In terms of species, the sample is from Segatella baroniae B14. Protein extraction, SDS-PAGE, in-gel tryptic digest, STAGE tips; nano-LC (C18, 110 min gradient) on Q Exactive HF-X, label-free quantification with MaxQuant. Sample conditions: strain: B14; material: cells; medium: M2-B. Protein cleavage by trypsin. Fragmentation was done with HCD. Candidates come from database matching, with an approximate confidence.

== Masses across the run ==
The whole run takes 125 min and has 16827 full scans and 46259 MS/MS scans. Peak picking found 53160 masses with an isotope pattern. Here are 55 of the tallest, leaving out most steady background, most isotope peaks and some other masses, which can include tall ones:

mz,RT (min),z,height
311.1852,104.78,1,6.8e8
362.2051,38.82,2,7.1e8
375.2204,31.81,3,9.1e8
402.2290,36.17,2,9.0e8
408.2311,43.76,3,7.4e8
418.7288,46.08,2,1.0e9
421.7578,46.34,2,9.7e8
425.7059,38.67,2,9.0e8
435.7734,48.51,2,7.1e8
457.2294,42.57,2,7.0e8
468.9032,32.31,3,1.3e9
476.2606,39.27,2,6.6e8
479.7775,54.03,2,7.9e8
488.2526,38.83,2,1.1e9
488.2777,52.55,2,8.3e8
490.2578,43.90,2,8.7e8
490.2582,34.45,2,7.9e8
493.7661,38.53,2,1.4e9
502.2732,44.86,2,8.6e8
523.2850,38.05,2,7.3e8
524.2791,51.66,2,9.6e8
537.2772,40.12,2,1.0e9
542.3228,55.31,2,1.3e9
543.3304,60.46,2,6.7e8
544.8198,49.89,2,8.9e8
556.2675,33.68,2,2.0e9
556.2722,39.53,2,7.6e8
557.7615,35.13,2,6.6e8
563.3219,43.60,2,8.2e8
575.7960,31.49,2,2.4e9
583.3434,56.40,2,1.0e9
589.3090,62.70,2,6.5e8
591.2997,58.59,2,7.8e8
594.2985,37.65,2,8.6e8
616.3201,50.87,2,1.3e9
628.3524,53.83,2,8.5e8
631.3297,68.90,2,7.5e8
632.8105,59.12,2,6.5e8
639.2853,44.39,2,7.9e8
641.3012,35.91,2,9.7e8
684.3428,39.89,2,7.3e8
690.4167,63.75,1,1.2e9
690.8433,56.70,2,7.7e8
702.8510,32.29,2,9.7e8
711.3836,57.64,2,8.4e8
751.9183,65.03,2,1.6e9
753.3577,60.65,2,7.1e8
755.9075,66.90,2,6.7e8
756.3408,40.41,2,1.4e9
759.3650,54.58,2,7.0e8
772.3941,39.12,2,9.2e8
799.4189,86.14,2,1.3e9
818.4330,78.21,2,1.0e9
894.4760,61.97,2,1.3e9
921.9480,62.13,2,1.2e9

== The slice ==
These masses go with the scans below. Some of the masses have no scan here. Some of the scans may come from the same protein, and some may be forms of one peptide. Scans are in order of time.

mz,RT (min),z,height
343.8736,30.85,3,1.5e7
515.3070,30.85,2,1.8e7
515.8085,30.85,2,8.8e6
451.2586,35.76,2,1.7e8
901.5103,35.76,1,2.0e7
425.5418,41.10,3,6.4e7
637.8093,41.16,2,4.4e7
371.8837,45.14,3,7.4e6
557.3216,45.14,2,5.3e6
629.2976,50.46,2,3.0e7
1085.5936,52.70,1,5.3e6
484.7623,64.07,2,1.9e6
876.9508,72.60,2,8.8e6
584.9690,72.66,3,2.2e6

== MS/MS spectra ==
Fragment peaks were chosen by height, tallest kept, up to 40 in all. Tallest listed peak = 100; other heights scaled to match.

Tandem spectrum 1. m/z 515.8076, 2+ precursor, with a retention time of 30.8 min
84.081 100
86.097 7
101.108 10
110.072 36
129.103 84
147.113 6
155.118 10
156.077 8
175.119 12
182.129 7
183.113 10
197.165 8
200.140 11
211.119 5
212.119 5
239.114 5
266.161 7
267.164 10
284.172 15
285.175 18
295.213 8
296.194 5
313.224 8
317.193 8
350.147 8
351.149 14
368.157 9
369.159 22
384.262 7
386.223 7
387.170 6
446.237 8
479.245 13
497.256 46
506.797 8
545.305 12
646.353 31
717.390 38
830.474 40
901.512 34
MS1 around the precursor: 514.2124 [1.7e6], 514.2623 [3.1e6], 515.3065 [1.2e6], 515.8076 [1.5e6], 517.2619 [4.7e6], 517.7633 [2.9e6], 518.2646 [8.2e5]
Interpretation: KALATVEAAR picked at isotope +1
Reliability: secure
Ion assignments:
84.081 100 imm(K-NH3)
86.097 7 imm(L/I)
101.108 10 a(1)
110.072 36 unknown
129.103 84 unknown
147.113 6 unknown
155.118 10 unknown
156.077 8 unknown
175.119 12 y(1)
182.129 7 b(2)-H2O
183.113 10 b(2)-NH3
197.165 8 unknown
200.140 11 b(2)
211.119 5 unknown
212.119 5 unknown
239.114 5 unknown
266.161 7 unknown
267.164 10 unknown
284.172 15 unknown
285.175 18 unknown
295.213 8 b(3)-H2O
296.194 5 b(3)-NH3
313.224 8 b(3)
317.193 8 y(3)
350.147 8 unknown
351.149 14 unknown
368.157 9 unknown
369.159 22 unknown
384.262 7 b(4)
386.223 7 unknown
387.170 6 unknown
446.237 8 y(4)
479.245 13 unknown
497.256 46 unknown
506.797 8 prec-NH3++
545.305 12 y(5)
646.353 31 y(6)
717.390 38 y(7)
830.474 40 y(8)
901.512 34 y(9)

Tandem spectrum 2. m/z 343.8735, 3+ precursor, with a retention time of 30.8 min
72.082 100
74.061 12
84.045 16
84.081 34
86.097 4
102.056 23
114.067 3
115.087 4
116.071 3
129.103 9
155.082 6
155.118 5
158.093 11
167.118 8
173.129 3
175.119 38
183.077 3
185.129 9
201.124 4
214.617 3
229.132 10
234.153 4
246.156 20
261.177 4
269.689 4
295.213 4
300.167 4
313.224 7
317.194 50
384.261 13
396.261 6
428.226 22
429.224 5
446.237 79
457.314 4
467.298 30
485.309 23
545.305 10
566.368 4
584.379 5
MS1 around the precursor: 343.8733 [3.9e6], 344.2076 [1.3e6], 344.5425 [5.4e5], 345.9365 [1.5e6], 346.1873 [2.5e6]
Interpretation: KALATVEAAR
Reliability: secure
Ion assignments:
72.082 100 imm(V)
74.061 12 imm(T)
84.045 16 imm(E-H2O)
84.081 34 imm(K-NH3)
86.097 4 imm(L/I)
102.056 23 imm(E)
114.067 3 unknown
115.087 4 unknown
116.071 3 unknown
129.103 9 unknown
155.082 6 unknown
155.118 5 unknown
158.093 11 y(1)-NH3
167.118 8 unknown
173.129 3 int TV-CO
175.119 38 y(1)
183.077 3 unknown
185.129 9 int AL
201.124 4 int TV
214.617 3 y(4)-H2O++
229.132 10 y(2)-NH3
234.153 4 b(5)-H2O++
246.156 20 y(2)
261.177 4 unknown
269.689 4 unknown
295.213 4 b(3)-H2O
300.167 4 y(3)-NH3
313.224 7 b(3)
317.194 50 y(3)
384.261 13 b(4)
396.261 6 unknown
428.226 22 y(4)-H2O
429.224 5 unknown
446.237 79 y(4)
457.314 4 a(5)
467.298 30 b(5)-H2O
485.309 23 b(5)
545.305 10 y(5)
566.368 4 b(6)-H2O
584.379 5 b(6)

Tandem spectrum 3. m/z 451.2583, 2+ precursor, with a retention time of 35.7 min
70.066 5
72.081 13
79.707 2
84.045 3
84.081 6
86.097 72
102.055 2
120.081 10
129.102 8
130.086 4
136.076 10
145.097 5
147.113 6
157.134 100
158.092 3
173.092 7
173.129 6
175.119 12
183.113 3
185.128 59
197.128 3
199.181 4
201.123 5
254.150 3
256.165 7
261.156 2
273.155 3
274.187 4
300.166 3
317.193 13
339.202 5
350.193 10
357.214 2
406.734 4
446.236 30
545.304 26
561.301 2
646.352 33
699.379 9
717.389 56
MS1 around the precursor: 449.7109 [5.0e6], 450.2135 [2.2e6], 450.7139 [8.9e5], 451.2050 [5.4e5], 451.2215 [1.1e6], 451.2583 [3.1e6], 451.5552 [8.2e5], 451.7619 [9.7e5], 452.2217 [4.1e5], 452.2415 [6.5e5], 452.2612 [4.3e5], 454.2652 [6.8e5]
Compared with scan 2, the neutral mass is about 128.10 Da lighter. Shared peaks include scan 2's y(1), y(3), y(4) and y(5). Shifted by that mass: that scan's b(3) to 185.128 (b(2) here), b(4) to 256.165 (b(3) here), b(5) to 357.214 (b(4) here).
Interpretation: ALATVEAAR
Reliability: secure
Ion assignments:
70.066 5 unknown
72.081 13 imm(V)
79.707 2 unknown
84.045 3 imm(E-H2O)
84.081 6 unknown
86.097 72 imm(L/I)
102.055 2 imm(E)
120.081 10 unknown
129.102 8 unknown
130.086 4 unknown
136.076 10 unknown
145.097 5 int AT-CO
147.113 6 unknown
157.134 100 a(2)
158.092 3 y(1)-NH3
173.092 7 int AT
173.129 6 int TV-CO
175.119 12 y(1)
183.113 3 int TV-H2O
185.128 59 b(2)
197.128 3 unknown
199.181 4 unknown
201.123 5 int TV
254.150 3 unknown
256.165 7 b(3)
261.156 2 unknown
273.155 3 y(5)++
274.187 4 unknown
300.166 3 y(3)-NH3
317.193 13 y(3)
339.202 5 b(4)-H2O
350.193 10 y(7)-H2O++
357.214 2 b(4)
406.734 4 y(8)-H2O++
446.236 30 y(4)
545.304 26 y(5)
561.301 2 unknown
646.352 33 y(6)
699.379 9 y(7)-H2O
717.389 56 y(7)

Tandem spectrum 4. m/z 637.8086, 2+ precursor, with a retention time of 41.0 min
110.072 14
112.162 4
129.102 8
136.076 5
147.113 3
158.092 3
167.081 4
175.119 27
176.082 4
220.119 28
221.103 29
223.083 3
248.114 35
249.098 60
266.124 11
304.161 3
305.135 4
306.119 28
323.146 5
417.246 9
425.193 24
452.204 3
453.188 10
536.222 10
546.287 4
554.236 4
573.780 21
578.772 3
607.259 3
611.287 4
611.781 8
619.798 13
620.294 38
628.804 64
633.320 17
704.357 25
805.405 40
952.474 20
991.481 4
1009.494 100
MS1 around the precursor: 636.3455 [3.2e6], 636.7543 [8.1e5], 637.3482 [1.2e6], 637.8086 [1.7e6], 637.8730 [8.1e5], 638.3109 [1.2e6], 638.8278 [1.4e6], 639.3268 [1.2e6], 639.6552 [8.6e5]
Interpretation: QHGFTASELER
Reliability: secure
Ion assignments:
110.072 14 imm(H)
112.162 4 unknown
129.102 8 unknown
136.076 5 unknown
147.113 3 unknown
158.092 3 y(1)-NH3
167.081 4 unknown
175.119 27 y(1)
176.082 4 unknown
220.119 28 unknown
221.103 29 unknown
223.083 3 unknown
248.114 35 b(2)-H2O
249.098 60 b(2)-NH3
266.124 11 b(2)
304.161 3 y(2)
305.135 4 b(3)-H2O
306.119 28 b(3)-NH3
323.146 5 b(3)
417.246 9 y(3)
425.193 24 unknown
452.204 3 b(4)-H2O
453.188 10 b(4)-NH3
536.222 10 unknown
546.287 4 y(4)
554.236 4 b(5)-NH3
573.780 21 y(10)++
578.772 3 unknown
607.259 3 unknown
611.287 4 unknown
611.781 8 unknown
619.798 13 unknown
620.294 38 unknown
628.804 64 prec-H2O++
633.320 17 y(5)
704.357 25 y(6)
805.405 40 y(7)
952.474 20 y(8)
991.481 4 y(9)-H2O
1009.494 100 y(9)

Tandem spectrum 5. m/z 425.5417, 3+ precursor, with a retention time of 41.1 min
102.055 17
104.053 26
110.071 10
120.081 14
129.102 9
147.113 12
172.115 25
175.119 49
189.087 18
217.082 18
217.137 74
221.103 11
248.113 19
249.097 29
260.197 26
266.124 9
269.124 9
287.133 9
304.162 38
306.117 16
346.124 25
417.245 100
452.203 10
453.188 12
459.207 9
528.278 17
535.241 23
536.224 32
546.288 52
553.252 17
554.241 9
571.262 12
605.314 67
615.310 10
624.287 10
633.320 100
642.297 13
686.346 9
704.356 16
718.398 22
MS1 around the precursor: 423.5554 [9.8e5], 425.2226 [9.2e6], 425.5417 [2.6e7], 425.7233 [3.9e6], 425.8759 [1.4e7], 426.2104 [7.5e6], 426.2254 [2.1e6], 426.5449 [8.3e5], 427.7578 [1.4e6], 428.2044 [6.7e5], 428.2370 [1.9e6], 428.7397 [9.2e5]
Same neutral mass as scan 4, at another charge and at about the same time. Shared peaks include scan 4's b(2), y(1), y(2), y(3), y(4), y(5) and y(6).
Interpretation: QHGFTASELER
Reliability: secure
Ion assignments:
102.055 17 imm(E)
104.053 26 unknown
110.071 10 imm(H)
120.081 14 imm(F)
129.102 9 unknown
147.113 12 unknown
172.115 25 unknown
175.119 49 y(1)
189.087 18 int SE-CO
217.082 18 int SE
217.137 74 unknown
221.103 11 unknown
248.113 19 b(2)-H2O
249.097 29 b(2)-NH3
260.197 26 unknown
266.124 9 b(2)
269.124 9 unknown
287.133 9 y(2)-NH3
304.162 38 y(2)
306.117 16 b(3)-NH3
346.124 25 unknown
417.245 100 y(3)
452.203 10 b(4)-H2O
453.188 12 b(4)-NH3
459.207 9 int SELE
528.278 17 y(4)-H2O
535.241 23 unknown
536.224 32 unknown
546.288 52 y(4)
553.252 17 b(5)-H2O
554.241 9 b(5)-NH3
571.262 12 b(5)
605.314 67 unknown
615.310 10 y(5)-H2O
624.287 10 b(6)-H2O
633.320 100 y(5)
642.297 13 b(6)
686.346 9 y(6)-H2O
704.356 16 y(6)
718.398 22 unknown

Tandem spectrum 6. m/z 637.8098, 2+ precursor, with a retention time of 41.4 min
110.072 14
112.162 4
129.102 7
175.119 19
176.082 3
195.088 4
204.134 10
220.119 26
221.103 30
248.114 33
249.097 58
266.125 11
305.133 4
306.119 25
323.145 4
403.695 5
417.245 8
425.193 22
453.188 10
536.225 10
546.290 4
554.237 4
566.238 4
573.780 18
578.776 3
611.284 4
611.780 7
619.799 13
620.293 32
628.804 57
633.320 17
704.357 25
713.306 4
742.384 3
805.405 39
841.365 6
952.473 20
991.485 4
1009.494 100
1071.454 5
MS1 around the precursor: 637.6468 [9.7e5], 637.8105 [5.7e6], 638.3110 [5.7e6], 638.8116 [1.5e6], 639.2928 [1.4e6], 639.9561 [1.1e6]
Same neutral mass as scan 5, in a different charge state and at about the same time. The peaks in common include scan 5's b(2), y(1), y(3), y(4), y(5) and y(6).
Interpretation: QHGFTASELER
Reliability: secure
Ion assignments:
110.072 14 imm(H)
112.162 4 unknown
129.102 7 unknown
175.119 19 y(1)
176.082 3 unknown
195.088 4 int HG
204.134 10 unknown
220.119 26 unknown
221.103 30 unknown
248.114 33 b(2)-H2O
249.097 58 b(2)-NH3
266.125 11 b(2)
305.133 4 b(3)-H2O
306.119 25 b(3)-NH3
323.145 4 b(3)
403.695 5 unknown
417.245 8 y(3)
425.193 22 unknown
453.188 10 b(4)-NH3
536.225 10 unknown
546.290 4 y(4)
554.237 4 b(5)-NH3
566.238 4 unknown
573.780 18 y(10)++
578.776 3 unknown
611.284 4 unknown
611.780 7 unknown
619.799 13 unknown
620.293 32 unknown
628.804 57 prec-H2O++
633.320 17 y(5)
704.357 25 y(6)
713.306 4 unknown
742.384 3 unknown
805.405 39 y(7)
841.365 6 unknown
952.473 20 y(8)
991.485 4 y(9)-H2O
1009.494 100 y(9)
1071.454 5 unknown

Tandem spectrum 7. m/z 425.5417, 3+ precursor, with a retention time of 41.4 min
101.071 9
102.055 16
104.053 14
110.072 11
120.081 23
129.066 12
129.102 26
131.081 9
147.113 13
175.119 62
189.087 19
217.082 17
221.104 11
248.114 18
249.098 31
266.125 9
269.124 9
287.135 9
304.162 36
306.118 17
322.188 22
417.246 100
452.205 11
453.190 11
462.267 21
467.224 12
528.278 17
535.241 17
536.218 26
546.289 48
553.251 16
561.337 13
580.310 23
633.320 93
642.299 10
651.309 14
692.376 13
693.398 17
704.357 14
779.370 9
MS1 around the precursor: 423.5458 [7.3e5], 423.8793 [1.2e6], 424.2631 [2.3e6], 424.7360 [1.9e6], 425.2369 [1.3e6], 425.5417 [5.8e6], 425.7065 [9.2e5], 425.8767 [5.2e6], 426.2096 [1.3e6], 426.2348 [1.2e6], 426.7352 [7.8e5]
The same precursor as scan 5 and at about the same time. Shared peaks include scan 5's b(2), b(6), y(1), y(2), y(3), y(4), y(5) and y(6).
Interpretation: QHGFTASELER
Reliability: secure
Ion assignments:
101.071 9 a(1)
102.055 16 imm(E)
104.053 14 unknown
110.072 11 imm(H)
120.081 23 imm(F)
129.066 12 unknown
129.102 26 unknown
131.081 9 unknown
147.113 13 unknown
175.119 62 y(1)
189.087 19 int SE-CO
217.082 17 int SE
221.104 11 unknown
248.114 18 b(2)-H2O
249.098 31 b(2)-NH3
266.125 9 b(2)
269.124 9 unknown
287.135 9 y(2)-NH3
304.162 36 y(2)
306.118 17 b(3)-NH3
322.188 22 unknown
417.246 100 y(3)
452.205 11 b(4)-H2O
453.190 11 b(4)-NH3
462.267 21 unknown
467.224 12 unknown
528.278 17 y(4)-H2O
535.241 17 unknown
536.218 26 unknown
546.289 48 y(4)
553.251 16 b(5)-H2O
561.337 13 unknown
580.310 23 unknown
633.320 93 y(5)
642.299 10 b(6)
651.309 14 unknown
692.376 13 unknown
693.398 17 unknown
704.357 14 y(6)
779.370 9 unknown

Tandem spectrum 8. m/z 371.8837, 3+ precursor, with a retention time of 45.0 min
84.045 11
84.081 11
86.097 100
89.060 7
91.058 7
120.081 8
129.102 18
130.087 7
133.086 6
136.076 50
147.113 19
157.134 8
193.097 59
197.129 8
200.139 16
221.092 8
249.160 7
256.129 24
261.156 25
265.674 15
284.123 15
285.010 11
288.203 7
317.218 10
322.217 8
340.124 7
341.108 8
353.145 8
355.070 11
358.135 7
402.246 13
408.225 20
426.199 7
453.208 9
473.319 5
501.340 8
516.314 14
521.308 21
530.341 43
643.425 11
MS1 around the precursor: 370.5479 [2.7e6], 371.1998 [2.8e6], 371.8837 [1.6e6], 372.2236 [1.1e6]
Interpretation: QDNILGGIRK
Reliability: secure
Ion assignments:
84.045 11 imm(Q-NH3)
84.081 11 imm(K-NH3)
86.097 100 imm(L/I)
89.060 7 unknown
91.058 7 unknown
120.081 8 unknown
129.102 18 y(1)-H2O
130.087 7 y(1)-NH3
133.086 6 unknown
136.076 50 unknown
147.113 19 y(1)
157.134 8 unknown
193.097 59 unknown
197.129 8 unknown
200.139 16 y(3)-NH3++
221.092 8 unknown
249.160 7 unknown
256.129 24 unknown
261.156 25 unknown
265.674 15 y(5)++
284.123 15 unknown
285.010 11 unknown
288.203 7 unknown
317.218 10 unknown
322.217 8 y(6)++
340.124 7 b(3)-H2O
341.108 8 b(3)-NH3
353.145 8 unknown
355.070 11 unknown
358.135 7 b(3)
402.246 13 unknown
408.225 20 unknown
426.199 7 unknown
453.208 9 b(4)-H2O
473.319 5 y(4)
501.340 8 unknown
516.314 14 unknown
521.308 21 unknown
530.341 43 y(5)
643.425 11 y(6)

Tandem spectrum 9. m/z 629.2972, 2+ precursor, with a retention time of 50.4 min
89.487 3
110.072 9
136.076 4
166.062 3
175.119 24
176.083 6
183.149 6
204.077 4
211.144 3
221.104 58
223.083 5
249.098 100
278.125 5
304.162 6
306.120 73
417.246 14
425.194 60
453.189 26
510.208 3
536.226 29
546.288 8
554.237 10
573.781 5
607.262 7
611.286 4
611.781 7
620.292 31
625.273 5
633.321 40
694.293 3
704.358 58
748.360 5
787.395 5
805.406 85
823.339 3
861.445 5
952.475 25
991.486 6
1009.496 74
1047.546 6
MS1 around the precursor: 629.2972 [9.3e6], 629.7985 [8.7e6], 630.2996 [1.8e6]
Relative to scan 4, the neutral mass is about 17.02 Da lighter. Shared peaks include that scan's y(3), y(4), y(5), y(6), y(7), y(8), y(9) and y(10)++. Moved by the same mass: that scan's b(2) to 249.098, b(3) to 306.120.
Interpretation: (pyro)-QHGFTASELER
Reliability: secure
Ion assignments:
89.487 3 unknown
110.072 9 imm(H)
136.076 4 unknown
166.062 3 unknown
175.119 24 y(1)
176.083 6 unknown
183.149 6 unknown
204.077 4 unknown
211.144 3 unknown
221.104 58 a(2)
223.083 5 unknown
249.098 100 b(2)
278.125 5 a(3)
304.162 6 y(2)
306.120 73 b(3)
417.246 14 y(3)
425.194 60 a(4)
453.189 26 b(4)
510.208 3 unknown
536.226 29 b(5)-H2O
546.288 8 y(4)
554.237 10 b(5)
573.781 5 y(10)++
607.262 7 b(6)-H2O
611.286 4 unknown
611.781 7 unknown
620.292 31 prec-H2O++
625.273 5 b(6)
633.321 40 y(5)
694.293 3 b(7)-H2O
704.358 58 y(6)
748.360 5 unknown
787.395 5 y(7)-H2O
805.406 85 y(7)
823.339 3 b(8)-H2O
861.445 5 unknown
952.475 25 y(8)
991.486 6 y(9)-H2O
1009.496 74 y(9)
1047.546 6 unknown

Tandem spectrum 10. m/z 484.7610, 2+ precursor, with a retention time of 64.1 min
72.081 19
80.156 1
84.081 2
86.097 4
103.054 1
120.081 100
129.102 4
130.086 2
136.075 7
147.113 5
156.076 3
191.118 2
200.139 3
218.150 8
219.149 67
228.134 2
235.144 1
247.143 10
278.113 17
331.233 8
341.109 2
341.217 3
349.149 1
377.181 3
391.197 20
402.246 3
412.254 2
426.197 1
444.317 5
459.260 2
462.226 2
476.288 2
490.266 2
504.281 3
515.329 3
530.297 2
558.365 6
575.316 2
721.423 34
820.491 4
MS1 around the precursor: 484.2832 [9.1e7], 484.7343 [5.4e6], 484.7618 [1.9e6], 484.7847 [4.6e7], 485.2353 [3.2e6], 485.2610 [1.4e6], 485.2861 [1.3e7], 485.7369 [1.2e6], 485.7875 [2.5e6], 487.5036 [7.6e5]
Interpretation: (pyro)-QDNILGGIR
Reliability: probable
Ion assignments:
72.081 19 unknown
80.156 1 unknown
84.081 2 unknown
86.097 4 imm(L/I)
103.054 1 unknown
120.081 100 unknown
129.102 4 unknown
130.086 2 unknown
136.075 7 unknown
147.113 5 unknown
156.076 3 unknown
191.118 2 unknown
200.139 3 unknown
218.150 8 unknown
219.149 67 unknown
228.134 2 unknown
235.144 1 unknown
247.143 10 unknown
278.113 17 unknown
331.233 8 unknown
341.109 2 b(3)
341.217 3 unknown
349.149 1 unknown
377.181 3 unknown
391.197 20 unknown
402.246 3 y(4)
412.254 2 unknown
426.197 1 unknown
444.317 5 unknown
459.260 2 unknown
462.226 2 unknown
476.288 2 unknown
490.266 2 unknown
504.281 3 unknown
515.329 3 y(5)
530.297 2 unknown
558.365 6 unknown
575.316 2 unknown
721.423 34 unknown
820.491 4 unknown
Looks chimeric with: FVYNLLAK [z=2] - y(1) at 147.113, y(2) at 218.150, b(2) at 247.143, y(3) at 331.233, y(4) at 444.317, y(5) at 558.365, y(6) at 721.423, y(7) at 820.491

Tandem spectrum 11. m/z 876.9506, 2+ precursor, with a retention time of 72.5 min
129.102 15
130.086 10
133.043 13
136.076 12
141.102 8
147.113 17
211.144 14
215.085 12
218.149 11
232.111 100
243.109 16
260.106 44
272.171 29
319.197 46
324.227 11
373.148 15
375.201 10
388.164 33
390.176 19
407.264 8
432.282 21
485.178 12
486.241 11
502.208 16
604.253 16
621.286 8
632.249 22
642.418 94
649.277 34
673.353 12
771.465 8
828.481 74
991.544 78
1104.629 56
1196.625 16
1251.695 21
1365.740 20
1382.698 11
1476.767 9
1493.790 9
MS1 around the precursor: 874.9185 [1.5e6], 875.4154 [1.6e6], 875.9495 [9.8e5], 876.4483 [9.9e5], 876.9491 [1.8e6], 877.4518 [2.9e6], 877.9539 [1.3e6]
Interpretation: C(cam)VQNFLYGEPLITAK
Reliability: secure
Ion assignments:
129.102 15 y(1)-H2O
130.086 10 y(1)-NH3
133.043 13 a(1)
136.076 12 imm(Y)
141.102 8 unknown
147.113 17 y(1)
211.144 14 int PL
215.085 12 unknown
218.149 11 y(2)
232.111 100 a(2)
243.109 16 int QN
260.106 44 b(2)
272.171 29 unknown
319.197 46 y(3)
324.227 11 int PLI
373.148 15 unknown
375.201 10 int NFL
388.164 33 b(3)
390.176 19 int QNF
407.264 8 unknown
432.282 21 y(4)
485.178 12 b(4)-NH3
486.241 11 unknown
502.208 16 b(4)
604.253 16 unknown
621.286 8 unknown
632.249 22 b(5)-NH3
642.418 94 y(6)
649.277 34 b(5)
673.353 12 unknown
771.465 8 y(7)
828.481 74 y(8)
991.544 78 y(9)
1104.629 56 y(10)
1196.625 16 unknown
1251.695 21 y(11)
1365.740 20 y(12)
1382.698 11 unknown
1476.767 9 y(13)-NH3
1493.790 9 y(13)

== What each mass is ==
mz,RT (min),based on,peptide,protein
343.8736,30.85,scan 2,KALATVEAAR,"Peptidase, M16 family (D8DUF2)"
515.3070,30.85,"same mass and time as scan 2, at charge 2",KALATVEAAR,"Peptidase, M16 family (D8DUF2)"
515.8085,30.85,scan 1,KALATVEAAR picked at isotope +1,"Peptidase, M16 family (D8DUF2)"
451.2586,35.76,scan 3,ALATVEAAR,"Peptidase, M16 family (D8DUF2)"
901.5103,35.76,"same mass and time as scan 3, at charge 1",ALATVEAAR,"Peptidase, M16 family (D8DUF2)"
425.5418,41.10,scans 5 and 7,QHGFTASELER,"Peptidase, M16 family (D8DUF2)"
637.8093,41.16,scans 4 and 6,QHGFTASELER,"Peptidase, M16 family (D8DUF2)"
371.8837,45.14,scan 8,QDNILGGIRK,"Peptidase, M16 family (D8DUF2)"
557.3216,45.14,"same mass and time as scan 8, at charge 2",QDNILGGIRK,"Peptidase, M16 family (D8DUF2)"
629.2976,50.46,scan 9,(pyro)-QHGFTASELER,"Peptidase, M16 family (D8DUF2)"
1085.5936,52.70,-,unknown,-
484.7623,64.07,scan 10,(pyro)-QDNILGGIR,"Peptidase, M16 family (D8DUF2)"
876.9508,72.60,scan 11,C(cam)VQNFLYGEPLITAK,"Peptidase, M16 family (D8DUF2)"
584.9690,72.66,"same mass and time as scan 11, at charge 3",C(cam)VQNFLYGEPLITAK,"Peptidase, M16 family (D8DUF2)"

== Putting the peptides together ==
- Scans 1, 2, 3, 4, 5, 6, 7, 8, 9, 10 and 11: 6 peptides of Peptidase, M16 family (PBR_0432, D8DUF2, Segatella baroniae). These scans cover residues 355-384 and 412-426 of its 940 residues.